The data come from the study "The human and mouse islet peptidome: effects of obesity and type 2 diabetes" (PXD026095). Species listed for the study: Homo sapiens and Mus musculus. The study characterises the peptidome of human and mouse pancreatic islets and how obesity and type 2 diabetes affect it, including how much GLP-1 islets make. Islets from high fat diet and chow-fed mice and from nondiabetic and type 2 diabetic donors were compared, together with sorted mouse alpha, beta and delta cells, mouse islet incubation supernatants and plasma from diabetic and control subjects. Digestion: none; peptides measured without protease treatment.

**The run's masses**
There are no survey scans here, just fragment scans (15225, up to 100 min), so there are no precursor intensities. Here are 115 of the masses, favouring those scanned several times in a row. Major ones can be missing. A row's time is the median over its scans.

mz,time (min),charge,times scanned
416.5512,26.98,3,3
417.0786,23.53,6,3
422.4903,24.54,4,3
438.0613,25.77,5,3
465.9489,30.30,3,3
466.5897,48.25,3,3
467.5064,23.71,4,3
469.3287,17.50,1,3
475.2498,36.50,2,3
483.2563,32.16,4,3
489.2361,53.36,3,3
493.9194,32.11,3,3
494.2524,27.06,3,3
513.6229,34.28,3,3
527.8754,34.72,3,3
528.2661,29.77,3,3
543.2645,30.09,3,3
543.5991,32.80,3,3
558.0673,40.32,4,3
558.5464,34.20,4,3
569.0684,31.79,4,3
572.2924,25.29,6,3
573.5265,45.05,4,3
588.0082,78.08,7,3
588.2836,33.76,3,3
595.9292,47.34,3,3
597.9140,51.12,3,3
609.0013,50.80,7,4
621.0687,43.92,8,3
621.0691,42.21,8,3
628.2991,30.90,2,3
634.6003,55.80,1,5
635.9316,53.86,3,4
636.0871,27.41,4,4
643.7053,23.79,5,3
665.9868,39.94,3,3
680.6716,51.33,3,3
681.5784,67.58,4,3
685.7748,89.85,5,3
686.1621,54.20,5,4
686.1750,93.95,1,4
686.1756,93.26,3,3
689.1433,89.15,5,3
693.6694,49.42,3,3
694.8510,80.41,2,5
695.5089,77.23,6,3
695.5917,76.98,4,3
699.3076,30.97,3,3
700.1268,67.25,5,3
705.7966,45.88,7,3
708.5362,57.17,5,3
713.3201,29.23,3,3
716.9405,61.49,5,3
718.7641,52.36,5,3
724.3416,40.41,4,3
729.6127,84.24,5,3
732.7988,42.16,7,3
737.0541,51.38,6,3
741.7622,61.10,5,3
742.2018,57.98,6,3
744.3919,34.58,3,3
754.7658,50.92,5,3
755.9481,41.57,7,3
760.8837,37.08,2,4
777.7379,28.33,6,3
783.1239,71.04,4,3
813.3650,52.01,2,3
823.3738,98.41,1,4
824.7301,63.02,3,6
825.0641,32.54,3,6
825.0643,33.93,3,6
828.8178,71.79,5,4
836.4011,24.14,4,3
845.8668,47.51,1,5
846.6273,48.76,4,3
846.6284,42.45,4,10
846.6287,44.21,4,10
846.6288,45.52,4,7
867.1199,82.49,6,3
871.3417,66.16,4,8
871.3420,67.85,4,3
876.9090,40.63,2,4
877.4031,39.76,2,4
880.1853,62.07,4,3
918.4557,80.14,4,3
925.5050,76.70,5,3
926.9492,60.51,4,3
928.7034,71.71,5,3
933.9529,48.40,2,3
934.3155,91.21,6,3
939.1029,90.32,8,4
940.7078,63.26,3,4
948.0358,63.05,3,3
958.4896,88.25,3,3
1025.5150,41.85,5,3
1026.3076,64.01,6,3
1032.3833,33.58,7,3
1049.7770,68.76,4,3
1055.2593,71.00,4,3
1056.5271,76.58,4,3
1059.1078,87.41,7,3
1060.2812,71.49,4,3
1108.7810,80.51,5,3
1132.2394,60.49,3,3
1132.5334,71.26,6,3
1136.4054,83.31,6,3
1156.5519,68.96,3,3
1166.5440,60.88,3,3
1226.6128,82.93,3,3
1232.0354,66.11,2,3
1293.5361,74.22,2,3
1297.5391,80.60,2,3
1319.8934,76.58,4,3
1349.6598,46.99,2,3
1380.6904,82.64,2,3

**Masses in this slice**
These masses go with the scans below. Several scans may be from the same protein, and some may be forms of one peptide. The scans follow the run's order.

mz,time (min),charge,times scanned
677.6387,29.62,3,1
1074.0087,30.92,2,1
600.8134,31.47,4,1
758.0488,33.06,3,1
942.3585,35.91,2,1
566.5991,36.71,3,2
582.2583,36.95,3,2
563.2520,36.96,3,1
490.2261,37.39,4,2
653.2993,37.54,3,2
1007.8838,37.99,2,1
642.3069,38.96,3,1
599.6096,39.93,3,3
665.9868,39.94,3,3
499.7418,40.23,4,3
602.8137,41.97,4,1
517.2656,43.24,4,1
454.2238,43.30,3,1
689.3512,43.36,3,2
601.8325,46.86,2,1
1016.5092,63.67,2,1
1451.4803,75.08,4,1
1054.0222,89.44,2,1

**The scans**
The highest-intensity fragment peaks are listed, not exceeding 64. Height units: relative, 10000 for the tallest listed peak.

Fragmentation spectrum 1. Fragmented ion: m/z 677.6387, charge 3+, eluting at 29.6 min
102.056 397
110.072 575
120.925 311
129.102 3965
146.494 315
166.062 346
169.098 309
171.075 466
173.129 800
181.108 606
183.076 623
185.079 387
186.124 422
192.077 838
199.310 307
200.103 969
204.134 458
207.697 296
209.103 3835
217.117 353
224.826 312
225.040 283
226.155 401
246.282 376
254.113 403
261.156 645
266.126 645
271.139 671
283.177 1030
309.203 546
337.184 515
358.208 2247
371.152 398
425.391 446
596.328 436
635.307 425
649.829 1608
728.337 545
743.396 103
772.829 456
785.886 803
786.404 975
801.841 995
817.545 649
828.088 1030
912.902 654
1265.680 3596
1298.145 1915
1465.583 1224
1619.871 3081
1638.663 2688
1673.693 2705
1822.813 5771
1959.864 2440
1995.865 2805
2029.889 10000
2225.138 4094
Suggested sequence: AHGYGEESEEERGLEPGKG (prob. 90%)
Source protein: Secretogranin-1 (CHGB, P05060, Homo sapiens)
Peak annotations: 102.056 = immonium E | 110.072 = immonium H | 181.108 = a2 | 186.124 = y2-H2O | 204.134 = y2 | 209.103 = b2 | 261.156 = y3 | 266.126 = b3 | 283.177 = internal PGK | 358.208 = y4 | 635.307 = y12-H2O++ | 772.829 = b14++ | 1673.693 = b15 | 1822.813 = y17 | 1959.864 = y18

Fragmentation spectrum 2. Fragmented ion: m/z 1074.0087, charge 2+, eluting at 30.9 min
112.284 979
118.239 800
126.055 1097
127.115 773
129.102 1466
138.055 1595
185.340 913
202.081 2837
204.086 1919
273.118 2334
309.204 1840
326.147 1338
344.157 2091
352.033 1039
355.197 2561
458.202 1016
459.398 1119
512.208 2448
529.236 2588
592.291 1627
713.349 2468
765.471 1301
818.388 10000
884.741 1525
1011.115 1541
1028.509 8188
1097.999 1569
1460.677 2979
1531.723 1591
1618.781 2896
Suggested sequence: NSAANASATTTEPLPEKTQES (prob. 90%)
Source protein: Tumor protein D52 (TPD52, P55327, Homo sapiens)
Peak annotations: 202.081 = b2 | 273.118 = b3 | 326.147 = b4-H2O | 344.157 = b4 | 355.197 = internal PEK | 458.202 = b5 | 512.208 = b6-NH3 | 529.236 = b6 | 592.291 = y5 | 713.349 = internal PEKTQE | 818.388 = y7 | 1028.509 = y9 | 1531.723 = y14 | 1618.781 = y15

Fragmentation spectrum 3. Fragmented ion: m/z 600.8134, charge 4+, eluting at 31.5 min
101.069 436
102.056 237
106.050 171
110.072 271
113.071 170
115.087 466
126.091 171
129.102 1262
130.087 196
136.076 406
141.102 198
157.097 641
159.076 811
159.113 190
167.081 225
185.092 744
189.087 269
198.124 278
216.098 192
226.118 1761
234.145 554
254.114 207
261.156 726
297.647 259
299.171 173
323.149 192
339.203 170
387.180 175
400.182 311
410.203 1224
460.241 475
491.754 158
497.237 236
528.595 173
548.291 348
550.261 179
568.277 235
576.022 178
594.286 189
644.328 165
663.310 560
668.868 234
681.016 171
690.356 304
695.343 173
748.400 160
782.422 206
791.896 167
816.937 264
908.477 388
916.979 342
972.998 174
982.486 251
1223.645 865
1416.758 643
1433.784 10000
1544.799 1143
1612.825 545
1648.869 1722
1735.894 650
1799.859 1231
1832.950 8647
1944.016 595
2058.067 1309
Suggested sequence: ASPSPQPSSQPLQIHRQTPESK (prob. 99%)
Source protein: Echinoderm microtubule-associated protein-like 4 (EML4, Q9HC35, Homo sapiens)
Peak annotations: 101.069 = immonium Q | 102.056 = immonium E | 110.072 = immonium H | 129.102 = y1-H2O | 130.087 = y1-NH3 | 157.097 = internal SP-CO | 159.076 = b2 | 167.081 = internal SP-H2O | 185.092 = internal SP | 198.124 = internal PQ-CO | 216.098 = internal SQ | 226.118 = internal PQ | 234.145 = y2 | 339.203 = internal QPL | 400.182 = internal QPSS | 410.203 = internal PSPQ | 460.241 = y4 | 491.754 = y8++ | 497.237 = internal PQPSS | 548.291 = y9++ | 550.261 = b6-H2O | 568.277 = b6 | 594.286 = internal PSPQPS | 668.868 = y11++ | 908.477 = y16-NH3++ | 916.979 = y16++ | 1223.645 = y10 | 1416.758 = y12-NH3 | 1433.784 = y12 | 1544.799 = y13-NH3 | 1648.869 = y14 | 1735.894 = y15 | 1832.950 = y16 | 1944.016 = y17-NH3 | 2058.067 = y18

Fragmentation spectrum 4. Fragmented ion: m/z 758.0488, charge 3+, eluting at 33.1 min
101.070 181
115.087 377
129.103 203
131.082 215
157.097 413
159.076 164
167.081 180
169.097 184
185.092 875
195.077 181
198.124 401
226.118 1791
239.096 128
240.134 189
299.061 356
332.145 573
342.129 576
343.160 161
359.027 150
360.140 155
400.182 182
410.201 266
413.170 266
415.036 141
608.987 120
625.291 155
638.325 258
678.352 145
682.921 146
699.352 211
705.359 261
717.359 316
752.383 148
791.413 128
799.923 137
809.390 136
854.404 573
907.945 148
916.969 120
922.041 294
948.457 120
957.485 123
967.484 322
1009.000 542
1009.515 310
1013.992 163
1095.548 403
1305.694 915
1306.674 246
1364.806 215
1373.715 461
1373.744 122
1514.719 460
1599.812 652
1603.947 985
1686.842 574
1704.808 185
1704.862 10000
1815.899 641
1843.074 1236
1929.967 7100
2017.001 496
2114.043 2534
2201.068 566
Relative to scan 3, this peptide measures about 128.10 Da lighter. The peaks in common include scan 3's b2. Moved by the same mass: scan 3's y4 to 332.145 (y3 here), y10 to 1095.548 (y9 here), y12 to 1305.694 (y11 here), y16 to 1704.862 (y15 here), y18 to 1929.967 (y17 here).
Suggested sequence: ASPSPQPSSQPLQIHRQTPES (prob. 99%)
Source protein: Echinoderm microtubule-associated protein-like 4 (EML4, Q9HC35, Homo sapiens)
Peak annotations: 101.070 = immonium Q | 131.082 = a2 | 157.097 = internal SP-CO | 159.076 = b2 | 167.081 = internal SP-H2O | 185.092 = internal SP | 198.124 = internal PQ-CO | 226.118 = internal PQ | 332.145 = y3 | 343.160 = b4 | 400.182 = internal QPSS | 410.201 = internal PSPQ | 625.291 = internal PQPSSQ | 699.352 = y6-H2O | 705.359 = y19+++ | 717.359 = y6 | 752.383 = prec-NH3+++ | 854.404 = y7 | 907.945 = y16-H2O++ | 916.969 = y16++ | 967.484 = y8 | 1009.000 = y18++ | 1095.548 = y9 | 1305.694 = y11 | 1686.842 = y15-H2O | 1704.862 = y15 | 1815.899 = y16-NH3 | 1929.967 = y17 | 2017.001 = y18 | 2114.043 = y19 | 2201.068 = y20

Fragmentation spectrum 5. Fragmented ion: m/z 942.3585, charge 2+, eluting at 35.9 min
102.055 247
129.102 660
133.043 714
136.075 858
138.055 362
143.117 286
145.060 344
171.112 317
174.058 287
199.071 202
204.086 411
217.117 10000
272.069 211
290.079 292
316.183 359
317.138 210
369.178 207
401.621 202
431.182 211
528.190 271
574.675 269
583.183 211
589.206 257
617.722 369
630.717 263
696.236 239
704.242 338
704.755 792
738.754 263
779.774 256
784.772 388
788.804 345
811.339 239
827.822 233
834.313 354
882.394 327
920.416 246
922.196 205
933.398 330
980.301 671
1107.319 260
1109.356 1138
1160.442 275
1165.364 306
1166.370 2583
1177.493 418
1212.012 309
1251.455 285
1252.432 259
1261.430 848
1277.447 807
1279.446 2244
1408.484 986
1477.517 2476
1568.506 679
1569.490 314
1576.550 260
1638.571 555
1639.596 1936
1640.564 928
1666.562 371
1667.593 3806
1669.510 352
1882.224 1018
Suggested sequence: RC[+57.0215]GGC[+57.0215]C[+57.0215]NDEGLEC[+57.0215]VPT (prob. 99%)
Source protein: Vascular endothelial growth factor A, long form (VEGFA, P15692, Homo sapiens)
Peak annotations: 102.055 = y1-H2O | 133.043 = immonium C(cam) | 143.117 = internal GL-CO | 171.112 = internal GL | 217.117 = y2 | 272.069 = internal EC[+57.0215]-H2O | 290.079 = internal EC[+57.0215] | 316.183 = y3 | 317.138 = b2 | 431.182 = b4 | 696.236 = b12-NH3++ | 704.755 = b12++ | 784.772 = b13++ | 834.313 = b14++ | 980.301 = b8 | 1109.356 = b9 | 1166.370 = b10 | 1251.455 = a11 | 1261.430 = b11-H2O | 1279.446 = b11 | 1408.484 = b12 | 1568.506 = b13 | 1639.596 = a14 | 1667.593 = b14

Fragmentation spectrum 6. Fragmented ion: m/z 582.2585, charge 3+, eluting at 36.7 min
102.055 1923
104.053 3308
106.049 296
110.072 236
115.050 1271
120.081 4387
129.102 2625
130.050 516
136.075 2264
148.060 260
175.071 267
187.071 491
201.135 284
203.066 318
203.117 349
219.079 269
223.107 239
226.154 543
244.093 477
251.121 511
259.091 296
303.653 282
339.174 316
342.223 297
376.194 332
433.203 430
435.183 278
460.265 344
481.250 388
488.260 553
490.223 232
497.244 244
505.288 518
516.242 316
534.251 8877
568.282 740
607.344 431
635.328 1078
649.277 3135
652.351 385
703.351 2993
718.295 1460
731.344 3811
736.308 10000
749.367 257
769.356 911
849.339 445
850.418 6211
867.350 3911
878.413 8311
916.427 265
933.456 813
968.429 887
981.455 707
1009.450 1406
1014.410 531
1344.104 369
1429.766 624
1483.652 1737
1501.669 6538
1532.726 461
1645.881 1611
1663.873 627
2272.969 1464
Suggested sequence: GGEPRAYFMSDTREE (prob. 99%)
Source protein: Secretogranin-1 (CHGB, P05060, Homo sapiens)
Peak annotations: 102.055 = immonium E | 104.053 = immonium M | 115.050 = b2 | 120.081 = immonium F | 130.050 = y1-H2O | 136.075 = immonium Y | 148.060 = y1 | 175.071 = internal SD-CO | 187.071 = internal GE | 203.066 = internal SD | 219.079 = internal MS | 244.093 = b3 | 259.091 = y2-H2O | 433.203 = y3 | 488.260 = internal PRAY | 497.244 = b5 | 516.242 = y4-H2O | 534.251 = y4 | 568.282 = b6 | 635.328 = internal PRAYF | 649.277 = y5 | 703.351 = a7 | 718.295 = y6-H2O | 731.344 = b7 | 736.308 = y6 | 849.339 = y7-H2O | 850.418 = a8 | 867.350 = y7 | 878.413 = b8 | 981.455 = a9 | 1009.450 = b9 | 1014.410 = y8 | 1483.652 = y12-H2O | 1501.669 = y12

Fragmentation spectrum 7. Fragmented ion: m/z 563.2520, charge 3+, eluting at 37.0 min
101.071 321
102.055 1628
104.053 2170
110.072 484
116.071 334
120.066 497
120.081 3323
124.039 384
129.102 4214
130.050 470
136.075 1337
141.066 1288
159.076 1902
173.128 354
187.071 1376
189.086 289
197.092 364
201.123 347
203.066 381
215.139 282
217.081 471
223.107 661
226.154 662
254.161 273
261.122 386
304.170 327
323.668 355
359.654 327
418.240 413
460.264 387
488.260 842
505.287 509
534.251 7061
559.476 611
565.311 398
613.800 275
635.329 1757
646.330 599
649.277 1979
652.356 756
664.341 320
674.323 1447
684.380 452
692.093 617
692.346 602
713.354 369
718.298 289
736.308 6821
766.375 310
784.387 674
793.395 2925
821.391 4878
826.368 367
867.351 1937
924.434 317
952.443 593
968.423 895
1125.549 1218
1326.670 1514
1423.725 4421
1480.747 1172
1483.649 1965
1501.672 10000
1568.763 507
Compared with scan 6, the neutral mass is about 57.02 Da lighter. The peaks in common include that scan's y4, y5, y6, y7 and y12. Moved by the same mass: that scan's b3 to 187.071 (b2 here), b7 to 674.323 (b6 here), b8 to 821.391 (b7 here), b9 to 952.443 (b8 here).
Suggested sequence: GEPRAYFMSDTREE (prob. 90%)
Source protein: Secretogranin-1 (CHGB, P05060, Homo sapiens)
Peak annotations: 102.055 = immonium E | 104.053 = immonium M | 120.081 = immonium F | 130.050 = y1-H2O | 136.075 = immonium Y | 159.076 = a2 | 187.071 = b2 | 189.086 = internal DT-CO | 203.066 = internal SD | 217.081 = internal DT | 254.161 = internal PR | 359.654 = y6-H2O++ | 488.260 = internal PRAY | 534.251 = y4 | 635.329 = internal PRAYF | 646.330 = a6 | 649.277 = y5 | 674.323 = b6 | 718.298 = y6-H2O | 736.308 = y6 | 766.375 = internal PRAYFM | 793.395 = a7 | 821.391 = b7 | 867.351 = y7 | 924.434 = a8 | 952.443 = b8 | 1483.649 = y12-H2O | 1501.672 = y12

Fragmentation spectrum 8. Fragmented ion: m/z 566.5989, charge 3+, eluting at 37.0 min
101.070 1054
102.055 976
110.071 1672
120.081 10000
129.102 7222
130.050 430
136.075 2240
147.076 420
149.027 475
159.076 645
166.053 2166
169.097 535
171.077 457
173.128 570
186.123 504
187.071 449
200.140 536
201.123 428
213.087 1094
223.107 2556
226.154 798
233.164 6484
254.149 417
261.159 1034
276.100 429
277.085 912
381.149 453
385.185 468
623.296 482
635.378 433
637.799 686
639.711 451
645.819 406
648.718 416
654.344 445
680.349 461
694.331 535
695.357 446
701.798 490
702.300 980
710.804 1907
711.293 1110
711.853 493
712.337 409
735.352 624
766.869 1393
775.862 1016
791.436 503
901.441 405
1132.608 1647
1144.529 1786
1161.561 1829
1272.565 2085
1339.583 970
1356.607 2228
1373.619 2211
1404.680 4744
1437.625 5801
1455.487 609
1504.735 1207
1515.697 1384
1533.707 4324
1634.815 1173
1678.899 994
Suggested sequence: FLGEGHHRVQENQM[+15.9949] (prob. 90%)
Source protein: Secretogranin-1 (CHGB, P05060, Homo sapiens)
Peak annotations: 101.070 = immonium Q | 102.055 = immonium E | 110.071 = immonium H | 120.081 = immonium F | 159.076 = internal GE-CO | 166.053 = y1 | 187.071 = internal GE | 233.164 = a2 | 261.159 = b2 | 276.100 = y2-H2O | 277.085 = y2-NH3 | 381.149 = internal GEGH | 623.296 = b6-H2O | 645.819 = b11++ | 694.331 = b12-NH3++ | 710.804 = y12-NH3++ | 766.869 = b13++ | 775.862 = y13++ | 1373.619 = y12-CH4SO | 1404.680 = b12 | 1437.625 = y12 | 1515.697 = b13-NH3

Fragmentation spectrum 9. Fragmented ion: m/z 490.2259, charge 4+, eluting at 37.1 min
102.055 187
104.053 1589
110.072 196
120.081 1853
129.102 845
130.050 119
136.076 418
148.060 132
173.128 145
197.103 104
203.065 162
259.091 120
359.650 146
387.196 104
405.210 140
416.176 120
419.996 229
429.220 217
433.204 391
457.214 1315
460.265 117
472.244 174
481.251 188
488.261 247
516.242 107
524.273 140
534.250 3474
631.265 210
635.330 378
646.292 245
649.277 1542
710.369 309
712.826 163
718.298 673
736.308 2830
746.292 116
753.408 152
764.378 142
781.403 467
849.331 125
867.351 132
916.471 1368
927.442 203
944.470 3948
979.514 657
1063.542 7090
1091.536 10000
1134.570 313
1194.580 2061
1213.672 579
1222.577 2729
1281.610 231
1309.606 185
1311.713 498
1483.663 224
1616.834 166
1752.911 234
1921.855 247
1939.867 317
Against scan 6, this peptide measures about 213.12 Da heavier. The peaks in common include that scan's y1, y3, y4, y5, y6 and y7. Moved by the same mass: that scan's b3 to 457.214 (b5 here), b5 to 710.369 (b7 here), b6 to 781.403 (b8 here), b7 to 944.470 (b9 here), b8 to 1091.536 (b10 here).
Suggested sequence: GRGGEPRAYFMSDTREE (prob. 99%)
Source protein: Secretogranin-1 (CHGB, P05060, Homo sapiens)
Peak annotations: 102.055 = immonium E | 104.053 = immonium M | 120.081 = immonium F | 130.050 = y1-H2O | 136.076 = immonium Y | 148.060 = y1 | 197.103 = b2-NH3 | 203.065 = internal SD | 259.091 = y2-H2O | 359.650 = y6-H2O++ | 387.196 = internal TRE | 416.176 = y3-NH3 | 429.220 = a5 | 433.204 = y3 | 457.214 = b5 | 488.261 = internal PRAY | 516.242 = y4-H2O | 534.250 = y4 | 631.265 = y5-H2O | 635.330 = internal PRAYF | 649.277 = y5 | 710.369 = b7 | 712.826 = b13++ | 718.298 = y6-H2O | 736.308 = y6 | 753.408 = a8 | 764.378 = b8-NH3 | 781.403 = b8 | 849.331 = y7-H2O | 867.351 = y7 | 916.471 = a9 | 927.442 = b9-NH3 | 944.470 = b9 | 1063.542 = a10 | 1091.536 = b10 | 1194.580 = a11 | 1222.577 = b11 | 1281.610 = a12 | 1309.606 = b12 | 1483.663 = y12-H2O

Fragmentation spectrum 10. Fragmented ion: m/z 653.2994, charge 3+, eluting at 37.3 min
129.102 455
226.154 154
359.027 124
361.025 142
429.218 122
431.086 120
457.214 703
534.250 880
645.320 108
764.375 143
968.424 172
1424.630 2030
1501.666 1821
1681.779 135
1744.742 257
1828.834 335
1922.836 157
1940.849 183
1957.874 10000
Relative to scan 6, the neutral mass is about 213.12 Da heavier. Shared peaks include that scan's y4 and y12. Shifted by that mass: scan 6's b3 to 457.214 (b5 here).
Suggested sequence: GRGGEPRAYFMSDTREE (prob. 90%)
Source protein: Secretogranin-1 (CHGB, P05060, Homo sapiens)
Peak annotations: 429.218 = a5 | 457.214 = b5 | 534.250 = y4 | 764.375 = b8-NH3 | 1424.630 = b13 | 1501.666 = y12 | 1681.779 = b15 | 1744.742 = y15 | 1957.874 = prec

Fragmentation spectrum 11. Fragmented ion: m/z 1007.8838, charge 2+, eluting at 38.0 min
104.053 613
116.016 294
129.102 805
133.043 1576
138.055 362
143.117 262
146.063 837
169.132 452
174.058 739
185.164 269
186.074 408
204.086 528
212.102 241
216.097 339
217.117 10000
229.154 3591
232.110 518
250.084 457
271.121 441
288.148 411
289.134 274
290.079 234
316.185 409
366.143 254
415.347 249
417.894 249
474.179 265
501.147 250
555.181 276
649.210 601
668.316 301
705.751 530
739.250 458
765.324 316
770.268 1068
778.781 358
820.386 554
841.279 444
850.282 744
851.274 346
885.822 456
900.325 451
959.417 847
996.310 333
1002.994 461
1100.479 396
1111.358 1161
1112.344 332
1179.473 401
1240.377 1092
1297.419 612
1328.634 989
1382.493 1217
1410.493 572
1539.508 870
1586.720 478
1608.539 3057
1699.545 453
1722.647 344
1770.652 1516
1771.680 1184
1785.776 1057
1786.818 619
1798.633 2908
Relative to scan 5, this peptide measures about 131.05 Da heavier. Recurring here: that scan's y2 and y3. Moved by the same mass, divided by the ion's charge: that scan's b8 to 1111.358 (b9 here), b10 to 1297.419 (b11 here), b11 to 1410.493 (b12 here), b12++ to 770.268 (b13++ here), b13 to 1699.545 (b14 here).
Suggested sequence: MRC[+57.0215]GGC[+57.0215]C[+57.0215]NDEGLEC[+57.0215]VPT (prob. 99%)
Source protein: Vascular endothelial growth factor A, long form (VEGFA, P15692, Homo sapiens)
Peak annotations: 104.053 = immonium M | 133.043 = immonium C(cam) | 217.117 = y2 | 271.121 = b2-NH3 | 288.148 = b2 | 290.079 = internal EC[+57.0215] | 316.185 = y3 | 649.210 = b11++ | 705.751 = b12++ | 770.268 = b13++ | 841.279 = b14-H2O++ | 850.282 = b14++ | 996.310 = b8 | 1111.358 = b9 | 1240.377 = b10 | 1297.419 = b11 | 1382.493 = a12 | 1410.493 = b12 | 1699.545 = b14 | 1798.633 = b15

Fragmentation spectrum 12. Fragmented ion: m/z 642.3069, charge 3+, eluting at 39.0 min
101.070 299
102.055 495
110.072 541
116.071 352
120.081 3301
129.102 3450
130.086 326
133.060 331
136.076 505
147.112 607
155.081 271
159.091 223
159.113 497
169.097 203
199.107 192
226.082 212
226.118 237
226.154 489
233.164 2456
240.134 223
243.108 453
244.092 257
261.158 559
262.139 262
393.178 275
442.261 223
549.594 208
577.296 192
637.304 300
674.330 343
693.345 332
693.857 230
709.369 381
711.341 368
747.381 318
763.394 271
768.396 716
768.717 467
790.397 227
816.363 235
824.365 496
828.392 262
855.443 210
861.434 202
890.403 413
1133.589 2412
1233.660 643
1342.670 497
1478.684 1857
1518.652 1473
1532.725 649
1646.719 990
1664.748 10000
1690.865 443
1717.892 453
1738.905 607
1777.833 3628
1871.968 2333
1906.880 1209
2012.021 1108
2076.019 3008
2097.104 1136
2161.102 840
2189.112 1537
Relative to scan 8, the neutral mass is about 227.12 Da heavier. The peaks in common include that scan's b2. Moved by the same mass: scan 8's y1 to 393.178 (y3 here), y12 to 1664.748 (y14 here).
Suggested sequence: FLGEGHHRVQENQMDK (prob. 90%)
Source protein: Secretogranin-1 (CHGB, P05060, Homo sapiens)
Peak annotations: 101.070 = immonium Q | 102.055 = immonium E | 110.072 = immonium H | 120.081 = immonium F | 129.102 = y1-H2O | 130.086 = y1-NH3 | 147.112 = y1 | 226.082 = internal EN-H2O | 233.164 = a2 | 243.108 = internal NQ | 244.092 = internal EN | 261.158 = b2 | 262.139 = y2 | 393.178 = y3 | 637.304 = b11-NH3++ | 711.341 = y11++ | 824.365 = y14-NH3++ | 1478.684 = y12 | 1532.725 = b13 | 1664.748 = y14 | 1777.833 = y15

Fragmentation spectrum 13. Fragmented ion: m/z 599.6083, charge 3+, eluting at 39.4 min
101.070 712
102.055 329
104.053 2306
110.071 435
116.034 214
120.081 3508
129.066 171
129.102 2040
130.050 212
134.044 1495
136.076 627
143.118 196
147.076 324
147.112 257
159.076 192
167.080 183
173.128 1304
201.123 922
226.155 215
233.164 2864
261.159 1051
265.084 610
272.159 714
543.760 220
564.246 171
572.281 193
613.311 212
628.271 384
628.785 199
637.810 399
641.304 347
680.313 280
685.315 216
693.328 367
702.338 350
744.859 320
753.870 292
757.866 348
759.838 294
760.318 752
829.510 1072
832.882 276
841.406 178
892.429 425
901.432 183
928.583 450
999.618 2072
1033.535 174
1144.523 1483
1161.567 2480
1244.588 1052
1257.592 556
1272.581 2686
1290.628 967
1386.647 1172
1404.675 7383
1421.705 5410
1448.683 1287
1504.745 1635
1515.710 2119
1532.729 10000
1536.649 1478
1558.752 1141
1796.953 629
Relative to scan 12, the neutral mass is about 128.10 Da lighter. Recurring here: scan 12's b2 and b13. Moved by the same mass: that scan's y2 to 134.044 (y1 here), y3 to 265.084 (y2 here), y14 to 1536.649 (y13 here).
Suggested sequence: FLGEGHHRVQENQMD (prob. 99%)
Source protein: Secretogranin-1 (CHGB, P05060, Homo sapiens)
Peak annotations: 101.070 = immonium Q | 102.055 = immonium E | 104.053 = immonium M | 110.071 = immonium H | 116.034 = y1-H2O | 120.081 = immonium F | 134.044 = y1 | 233.164 = a2 | 261.159 = b2 | 265.084 = y2 | 613.311 = a6 | 641.304 = b6 | 757.866 = b13-H2O++ | 760.318 = y13-NH3++ | 1033.535 = b9 | 1290.628 = b11 | 1404.675 = b12 | 1504.745 = a13 | 1515.710 = b13-NH3 | 1532.729 = b13 | 1536.649 = y13

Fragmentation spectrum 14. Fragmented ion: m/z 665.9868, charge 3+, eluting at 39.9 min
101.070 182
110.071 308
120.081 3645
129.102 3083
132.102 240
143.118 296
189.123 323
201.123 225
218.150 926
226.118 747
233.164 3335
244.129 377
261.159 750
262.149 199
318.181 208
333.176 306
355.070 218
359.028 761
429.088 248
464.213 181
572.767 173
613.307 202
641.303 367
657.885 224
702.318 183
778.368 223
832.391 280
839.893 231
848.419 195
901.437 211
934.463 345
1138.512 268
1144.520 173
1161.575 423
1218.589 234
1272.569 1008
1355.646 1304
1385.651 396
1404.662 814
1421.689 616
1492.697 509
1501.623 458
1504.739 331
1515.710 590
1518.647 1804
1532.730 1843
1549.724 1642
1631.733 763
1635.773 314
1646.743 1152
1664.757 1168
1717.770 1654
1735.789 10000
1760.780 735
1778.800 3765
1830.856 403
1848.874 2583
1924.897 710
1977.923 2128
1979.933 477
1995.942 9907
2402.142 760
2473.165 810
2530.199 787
Against scan 12, the neutral mass is about 71.04 Da heavier. The peaks in common include that scan's b2 and b13. Moved by the same mass: that scan's y1 to 218.150 (y2 here), y2 to 333.176 (y3 here), y3 to 464.213 (y4 here), y12 to 1549.724 (y13 here), y14 to 1735.789 (y15 here).
Suggested sequence: FLGEGHHRVQENQMDKA (prob. 99%)
Source protein: Secretogranin-1 (CHGB, P05060, Homo sapiens)
Peak annotations: 101.070 = immonium Q | 110.071 = immonium H | 120.081 = immonium F | 201.123 = y2-NH3 | 218.150 = y2 | 233.164 = a2 | 244.129 = internal DK | 261.159 = b2 | 318.181 = b3 | 333.176 = y3 | 464.213 = y4 | 613.307 = a6 | 641.303 = b6 | 778.368 = b7 | 832.391 = b14++ | 839.893 = y14++ | 934.463 = b8 | 1218.589 = y10 | 1355.646 = y11 | 1404.662 = b12 | 1492.697 = y12 | 1504.739 = a13 | 1515.710 = b13-NH3 | 1532.730 = b13 | 1549.724 = y13 | 1646.743 = b14-NH3 | 1717.770 = y15-H2O | 1735.789 = y15 | 1760.780 = b15-H2O | 1778.800 = b15 | 1830.856 = y16-H2O | 1848.874 = y16 | 1995.942 = prec

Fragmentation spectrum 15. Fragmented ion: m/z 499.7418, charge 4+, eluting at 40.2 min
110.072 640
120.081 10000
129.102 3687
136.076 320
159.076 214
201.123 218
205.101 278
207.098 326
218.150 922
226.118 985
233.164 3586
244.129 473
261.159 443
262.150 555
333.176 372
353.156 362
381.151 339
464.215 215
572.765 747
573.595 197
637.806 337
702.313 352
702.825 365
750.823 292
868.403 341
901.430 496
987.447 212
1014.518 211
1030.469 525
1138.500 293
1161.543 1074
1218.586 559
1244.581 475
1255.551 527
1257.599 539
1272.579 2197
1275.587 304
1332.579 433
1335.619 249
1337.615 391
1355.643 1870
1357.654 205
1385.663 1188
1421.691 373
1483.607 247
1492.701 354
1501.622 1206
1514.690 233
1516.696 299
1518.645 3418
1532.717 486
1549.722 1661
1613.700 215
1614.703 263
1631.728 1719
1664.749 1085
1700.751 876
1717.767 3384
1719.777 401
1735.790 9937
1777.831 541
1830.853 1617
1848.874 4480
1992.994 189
Same neutral mass as scan 14, in a different charge state and at about the same time. The peaks in common include that scan's y3, y4, y10, y11, y12, y13, y15 and y16.
Suggested sequence: FLGEGHHRVQENQMDKA (prob. 99%)
Source protein: Secretogranin-1 (CHGB, P05060, Homo sapiens)
Peak annotations: 110.072 = immonium H | 120.081 = immonium F | 201.123 = y2-NH3 | 218.150 = y2 | 233.164 = a2 | 244.129 = internal DK | 261.159 = b2 | 333.176 = y3 | 381.151 = internal GEGH | 464.215 = y4 | 868.403 = y15++ | 1218.586 = y10 | 1355.643 = y11 | 1492.701 = y12 | 1549.722 = y13 | 1717.767 = y15-H2O | 1735.790 = y15 | 1830.853 = y16-H2O | 1848.874 = y16

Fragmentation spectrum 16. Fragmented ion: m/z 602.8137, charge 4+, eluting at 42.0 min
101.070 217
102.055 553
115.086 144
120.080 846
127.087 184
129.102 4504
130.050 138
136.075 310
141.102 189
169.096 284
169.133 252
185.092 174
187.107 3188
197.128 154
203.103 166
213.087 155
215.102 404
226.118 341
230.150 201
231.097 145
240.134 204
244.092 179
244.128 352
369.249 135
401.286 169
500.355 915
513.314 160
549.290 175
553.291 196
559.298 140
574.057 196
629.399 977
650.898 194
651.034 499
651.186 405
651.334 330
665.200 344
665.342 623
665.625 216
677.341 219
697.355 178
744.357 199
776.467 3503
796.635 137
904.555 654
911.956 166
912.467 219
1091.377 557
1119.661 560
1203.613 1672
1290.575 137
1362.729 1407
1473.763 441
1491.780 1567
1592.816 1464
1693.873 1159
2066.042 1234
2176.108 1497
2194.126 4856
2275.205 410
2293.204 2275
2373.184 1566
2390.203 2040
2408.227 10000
Suggested sequence: DVKDKETTENENTKFEVRLL (prob. 99%)
Source protein: Secretogranin-1 (CHGB, P05060, Homo sapiens)
Peak annotations: 102.055 = immonium E | 120.080 = immonium F | 185.092 = internal TT-H2O | 187.107 = a2 | 203.103 = internal TT | 213.087 = internal ET-H2O | 215.102 = b2 | 230.150 = internal TK | 231.097 = internal ET | 244.092 = internal EN | 244.128 = internal KD | 401.286 = y3 | 500.355 = y4 | 549.290 = y18++++ | 574.057 = y19++++ | 629.399 = y5 | 697.355 = b6-H2O | 776.467 = y6 | 904.555 = y7 | 911.956 = y15++ | 1119.661 = y9 | 1362.729 = y11 | 1473.763 = y12-H2O | 1491.780 = y12 | 1592.816 = y13 | 1693.873 = y14 | 2066.042 = y17 | 2176.108 = y18-H2O | 2194.126 = y18 | 2275.205 = y19-H2O | 2293.204 = y19 | 2408.227 = prec

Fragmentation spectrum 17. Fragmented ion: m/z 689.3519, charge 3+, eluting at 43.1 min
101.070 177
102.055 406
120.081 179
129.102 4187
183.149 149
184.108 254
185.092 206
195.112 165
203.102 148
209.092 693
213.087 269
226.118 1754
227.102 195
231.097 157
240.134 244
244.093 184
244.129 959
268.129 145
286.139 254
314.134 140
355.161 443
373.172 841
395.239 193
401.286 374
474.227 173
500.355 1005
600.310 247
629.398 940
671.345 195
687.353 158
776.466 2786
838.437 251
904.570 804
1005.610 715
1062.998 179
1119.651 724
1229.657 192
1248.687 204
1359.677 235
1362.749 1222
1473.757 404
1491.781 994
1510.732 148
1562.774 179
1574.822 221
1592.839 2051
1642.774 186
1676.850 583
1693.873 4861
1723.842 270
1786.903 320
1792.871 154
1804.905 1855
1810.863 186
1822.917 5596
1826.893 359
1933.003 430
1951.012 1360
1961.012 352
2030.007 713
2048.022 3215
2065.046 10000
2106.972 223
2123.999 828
Relative to scan 16, this peptide measures about 342.19 Da lighter. Shared peaks include scan 16's y5, y6, y7, y9, y11, y12, y13 and y14. Shifted by that mass: that scan's y19 to 1951.012 (y16 here).
Suggested sequence: DKETTENENTKFEVRLL (prob. 99%)
Source protein: Secretogranin-1 (CHGB, P05060, Homo sapiens)
Peak annotations: 102.055 = immonium E | 120.081 = immonium F | 185.092 = internal TT-H2O | 203.102 = internal TT | 213.087 = internal ET-H2O | 226.118 = b2-H2O | 227.102 = b2-NH3 | 231.097 = internal ET | 244.093 = internal EN | 244.129 = b2 | 355.161 = b3-H2O | 373.172 = b3 | 401.286 = y3 | 500.355 = y4 | 629.398 = y5 | 776.466 = y6 | 838.437 = y14-H2O++ | 904.570 = y7 | 1005.610 = y8 | 1119.651 = y9 | 1248.687 = y10 | 1362.749 = y11 | 1473.757 = y12-H2O | 1491.781 = y12 | 1574.822 = y13-H2O | 1592.839 = y13 | 1676.850 = y14-NH3 | 1693.873 = y14 | 1804.905 = y15-H2O | 1822.917 = y15 | 1933.003 = y16-H2O | 1951.012 = y16

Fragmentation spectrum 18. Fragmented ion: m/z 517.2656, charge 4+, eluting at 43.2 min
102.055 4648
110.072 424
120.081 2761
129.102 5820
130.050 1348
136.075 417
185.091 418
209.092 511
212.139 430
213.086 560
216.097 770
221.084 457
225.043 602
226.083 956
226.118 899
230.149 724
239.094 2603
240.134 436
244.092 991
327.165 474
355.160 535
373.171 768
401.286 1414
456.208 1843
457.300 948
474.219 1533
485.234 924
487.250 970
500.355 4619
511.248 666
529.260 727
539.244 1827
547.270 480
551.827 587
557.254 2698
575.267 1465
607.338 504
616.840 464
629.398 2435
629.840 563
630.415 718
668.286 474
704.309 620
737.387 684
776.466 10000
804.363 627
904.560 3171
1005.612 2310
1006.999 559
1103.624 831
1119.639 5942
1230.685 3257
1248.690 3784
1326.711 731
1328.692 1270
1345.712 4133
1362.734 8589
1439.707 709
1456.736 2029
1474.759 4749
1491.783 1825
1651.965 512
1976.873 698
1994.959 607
The same neutral mass as scan 17, in a different charge state and at about the same time. Recurring here: scan 17's y4, y5, y6, y7, y8, y10, y11 and y12.
Suggested sequence: DKETTENENTKFEVRLL (prob. 98%)
Source protein: Secretogranin-1 (CHGB, P05060, Homo sapiens)
Peak annotations: 102.055 = immonium E | 120.081 = immonium F | 212.139 = internal TK-H2O | 216.097 = internal NT | 226.083 = internal EN-H2O | 226.118 = b2-H2O | 230.149 = internal TK | 244.092 = internal EN | 355.160 = b3-H2O | 373.171 = b3 | 401.286 = y3 | 456.208 = b4-H2O | 474.219 = b4 | 500.355 = y4 | 547.270 = a5 | 557.254 = b5-H2O | 575.267 = b5 | 629.398 = y5 | 704.309 = b6 | 737.387 = y12-H2O++ | 776.466 = y6 | 904.560 = y7 | 1005.612 = y8 | 1230.685 = y10-H2O | 1248.690 = y10 | 1345.712 = y11-NH3 | 1362.734 = y11 | 1474.759 = y12-NH3 | 1491.783 = y12

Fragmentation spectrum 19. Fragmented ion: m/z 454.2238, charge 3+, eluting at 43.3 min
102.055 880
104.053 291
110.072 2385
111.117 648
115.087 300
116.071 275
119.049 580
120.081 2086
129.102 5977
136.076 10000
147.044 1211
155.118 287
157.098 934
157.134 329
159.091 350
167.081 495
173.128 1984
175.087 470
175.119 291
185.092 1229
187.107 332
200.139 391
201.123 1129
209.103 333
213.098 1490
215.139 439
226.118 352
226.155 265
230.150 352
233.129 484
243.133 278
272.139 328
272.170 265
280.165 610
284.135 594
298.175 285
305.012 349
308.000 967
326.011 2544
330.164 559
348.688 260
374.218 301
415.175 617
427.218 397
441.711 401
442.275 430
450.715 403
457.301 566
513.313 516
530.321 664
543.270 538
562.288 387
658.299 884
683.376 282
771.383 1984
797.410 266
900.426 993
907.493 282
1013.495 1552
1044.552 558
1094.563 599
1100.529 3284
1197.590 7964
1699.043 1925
Suggested sequence: YPSLELDKMAHG (prob. 99%)
Source protein: Secretogranin-1 (CHGB, P05060, Homo sapiens)
Peak annotations: 102.055 = immonium E | 104.053 = immonium M | 110.072 = immonium H | 136.076 = immonium Y | 157.098 = internal PS-CO | 167.081 = internal PS-H2O | 173.128 = internal SL-CO | 185.092 = internal PS | 201.123 = internal SL | 209.103 = internal AH | 213.098 = y2 | 215.139 = internal LE-CO | 233.129 = a2 | 243.133 = internal LE | 272.139 = y5++ | 280.165 = internal PSL-H2O | 284.135 = y3 | 298.175 = internal PSL | 330.164 = internal SLE | 415.175 = y4 | 427.218 = internal PSLE | 441.711 = y8-H2O++ | 450.715 = y8++ | 543.270 = y5 | 658.299 = y6 | 771.383 = y7 | 900.426 = y8 | 1100.529 = y10 | 1197.590 = y11

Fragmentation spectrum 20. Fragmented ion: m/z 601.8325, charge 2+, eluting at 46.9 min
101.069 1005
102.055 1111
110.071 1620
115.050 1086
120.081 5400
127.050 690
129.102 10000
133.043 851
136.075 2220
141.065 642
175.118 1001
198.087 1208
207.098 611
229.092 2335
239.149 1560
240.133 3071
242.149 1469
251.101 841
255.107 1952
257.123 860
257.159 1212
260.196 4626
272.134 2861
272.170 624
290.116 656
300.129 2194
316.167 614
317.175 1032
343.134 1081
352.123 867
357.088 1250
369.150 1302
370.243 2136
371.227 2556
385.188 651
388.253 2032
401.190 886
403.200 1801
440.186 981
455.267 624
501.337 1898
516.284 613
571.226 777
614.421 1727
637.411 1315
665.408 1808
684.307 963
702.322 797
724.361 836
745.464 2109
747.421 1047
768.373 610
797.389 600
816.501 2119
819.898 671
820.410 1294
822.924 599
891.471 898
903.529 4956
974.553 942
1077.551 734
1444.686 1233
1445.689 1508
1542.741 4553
Suggested sequence: GGGGASAMLIQKL (prob. 99%)
Source protein: Acetyl-CoA acetyltransferase, mitochondrial (ACAT1, P24752, Homo sapiens)
Peak annotations: 101.069 = immonium Q | 115.050 = b2 | 229.092 = b4 | 260.196 = y2 | 272.134 = a5 | 290.116 = internal SAM | 300.129 = b5 | 316.167 = internal AML | 369.150 = b6-H2O | 370.243 = y3-H2O | 371.227 = y3-NH3 | 388.253 = y3 | 403.200 = internal SAML | 440.186 = b7-H2O | 501.337 = y4 | 571.226 = b8-H2O | 614.421 = y5 | 684.307 = b9-H2O | 702.322 = b9 | 745.464 = y6 | 797.389 = b10-H2O | 816.501 = y7 | 903.529 = y8

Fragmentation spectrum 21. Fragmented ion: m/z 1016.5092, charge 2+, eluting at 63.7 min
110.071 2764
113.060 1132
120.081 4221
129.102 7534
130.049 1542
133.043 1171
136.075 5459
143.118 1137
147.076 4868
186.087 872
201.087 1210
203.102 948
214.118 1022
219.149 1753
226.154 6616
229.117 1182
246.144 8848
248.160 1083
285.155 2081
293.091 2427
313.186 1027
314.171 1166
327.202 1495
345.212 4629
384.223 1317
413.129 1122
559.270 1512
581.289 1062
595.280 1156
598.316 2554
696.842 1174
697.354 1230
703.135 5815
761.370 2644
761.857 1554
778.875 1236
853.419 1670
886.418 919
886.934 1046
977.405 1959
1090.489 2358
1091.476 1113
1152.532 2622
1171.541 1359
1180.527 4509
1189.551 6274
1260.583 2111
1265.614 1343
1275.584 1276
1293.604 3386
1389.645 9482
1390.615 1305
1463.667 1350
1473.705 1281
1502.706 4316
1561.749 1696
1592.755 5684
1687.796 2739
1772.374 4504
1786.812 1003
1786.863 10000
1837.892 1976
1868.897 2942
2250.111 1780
Suggested sequence: TEKAESESDLVAEIANVVQ (prob. 99%)
Source protein: Peptidyl-glycine alpha-amidating monooxygenase (PAM, P19021, Homo sapiens)
Peak annotations: 130.049 = y1-NH3 | 147.076 = y1 | 186.087 = internal AN | 201.087 = internal AE | 203.102 = a2 | 214.118 = internal NV | 229.117 = y2-NH3 | 246.144 = y2 | 285.155 = internal ANV | 313.186 = internal NVV | 314.171 = internal AEI | 327.202 = y3-H2O | 345.212 = y3 | 384.223 = internal ANVV | 559.270 = b5 | 595.280 = b11++ | 977.405 = b9 | 1090.489 = b10 | 1171.541 = b11-H2O | 1189.551 = b11 | 1260.583 = b12 | 1389.645 = b13 | 1502.706 = b14 | 1687.796 = b16 | 1786.863 = b17 | 1868.897 = b18-NH3

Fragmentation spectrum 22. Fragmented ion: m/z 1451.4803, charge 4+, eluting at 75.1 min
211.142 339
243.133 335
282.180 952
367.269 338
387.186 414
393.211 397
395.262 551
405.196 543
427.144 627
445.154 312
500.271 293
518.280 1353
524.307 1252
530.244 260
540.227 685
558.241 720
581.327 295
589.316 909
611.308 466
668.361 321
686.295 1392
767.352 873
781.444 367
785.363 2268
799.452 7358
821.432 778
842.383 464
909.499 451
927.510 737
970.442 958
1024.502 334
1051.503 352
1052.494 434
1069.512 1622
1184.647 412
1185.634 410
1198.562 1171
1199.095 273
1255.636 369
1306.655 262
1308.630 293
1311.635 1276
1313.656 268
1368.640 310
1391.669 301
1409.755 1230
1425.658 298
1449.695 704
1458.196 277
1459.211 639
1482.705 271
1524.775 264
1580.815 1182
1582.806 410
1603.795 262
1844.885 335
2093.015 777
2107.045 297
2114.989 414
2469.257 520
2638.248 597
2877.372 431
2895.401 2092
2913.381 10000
Suggested sequence: unknown

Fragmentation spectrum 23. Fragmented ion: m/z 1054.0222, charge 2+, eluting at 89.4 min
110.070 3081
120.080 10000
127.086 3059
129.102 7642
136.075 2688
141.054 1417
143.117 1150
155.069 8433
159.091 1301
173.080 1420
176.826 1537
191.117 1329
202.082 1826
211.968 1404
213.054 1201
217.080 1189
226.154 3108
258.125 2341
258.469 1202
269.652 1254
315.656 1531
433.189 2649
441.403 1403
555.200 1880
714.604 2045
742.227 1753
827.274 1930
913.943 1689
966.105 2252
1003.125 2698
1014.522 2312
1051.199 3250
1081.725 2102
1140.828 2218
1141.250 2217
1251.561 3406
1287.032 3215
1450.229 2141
Suggested sequence: none found

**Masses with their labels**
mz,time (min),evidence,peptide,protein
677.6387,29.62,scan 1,AHGYGEESEEERGLEPGKG,CHGB
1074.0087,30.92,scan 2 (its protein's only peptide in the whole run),NSAANASATTTEPLPEKTQES,TPD52 (rests on one peptide)
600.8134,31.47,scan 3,ASPSPQPSSQPLQIHRQTPESK,EML4
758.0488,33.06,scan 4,ASPSPQPSSQPLQIHRQTPES,EML4
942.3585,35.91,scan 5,RC[+57.0215]GGC[+57.0215]C[+57.0215]NDEGLEC[+57.0215]VPT,VEGFA
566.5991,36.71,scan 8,FLGEGHHRVQENQM[+15.9949],CHGB
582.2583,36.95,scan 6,GGEPRAYFMSDTREE,CHGB
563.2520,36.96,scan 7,GEPRAYFMSDTREE,CHGB
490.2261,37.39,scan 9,GRGGEPRAYFMSDTREE,CHGB
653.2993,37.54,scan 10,GRGGEPRAYFMSDTREE,CHGB
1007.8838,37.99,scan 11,MRC[+57.0215]GGC[+57.0215]C[+57.0215]NDEGLEC[+57.0215]VPT,VEGFA
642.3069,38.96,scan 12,FLGEGHHRVQENQMDK,CHGB
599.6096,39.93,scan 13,FLGEGHHRVQENQMD,CHGB
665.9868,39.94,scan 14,FLGEGHHRVQENQMDKA,CHGB
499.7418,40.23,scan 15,FLGEGHHRVQENQMDKA,CHGB
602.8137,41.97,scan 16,DVKDKETTENENTKFEVRLL,CHGB
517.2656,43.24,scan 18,DKETTENENTKFEVRLL,CHGB
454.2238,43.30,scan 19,YPSLELDKMAHG,CHGB
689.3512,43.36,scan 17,DKETTENENTKFEVRLL,CHGB
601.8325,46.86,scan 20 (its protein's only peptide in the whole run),GGGGASAMLIQKL,ACAT1 (rests on one peptide)
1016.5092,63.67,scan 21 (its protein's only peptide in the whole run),TEKAESESDLVAEIANVVQ,PAM (rests on one peptide)
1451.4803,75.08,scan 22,not assigned,-
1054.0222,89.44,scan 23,not assigned,-

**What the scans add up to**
- Scans 1, 6, 7, 8, 9, 10, 12, 13, 14, 15, 16, 17, 18 and 19: 11 peptides of Secretogranin-1 (CHGB, P05060, Homo sapiens). These scans cover residues 67-86, 389-416, 421-437 and 440-456 of its 677 residues.
- Scans 3 and 4: 2 peptides of Echinoderm microtubule-associated protein-like 4 (EML4, Q9HC35, Homo sapiens). These scans cover residues 143-164 of its 981 residues.
- Scans 5 and 11: 2 peptides of Vascular endothelial growth factor A, long form (VEGFA, P15692, Homo sapiens). These scans cover residues 261-277 of its 395 residues.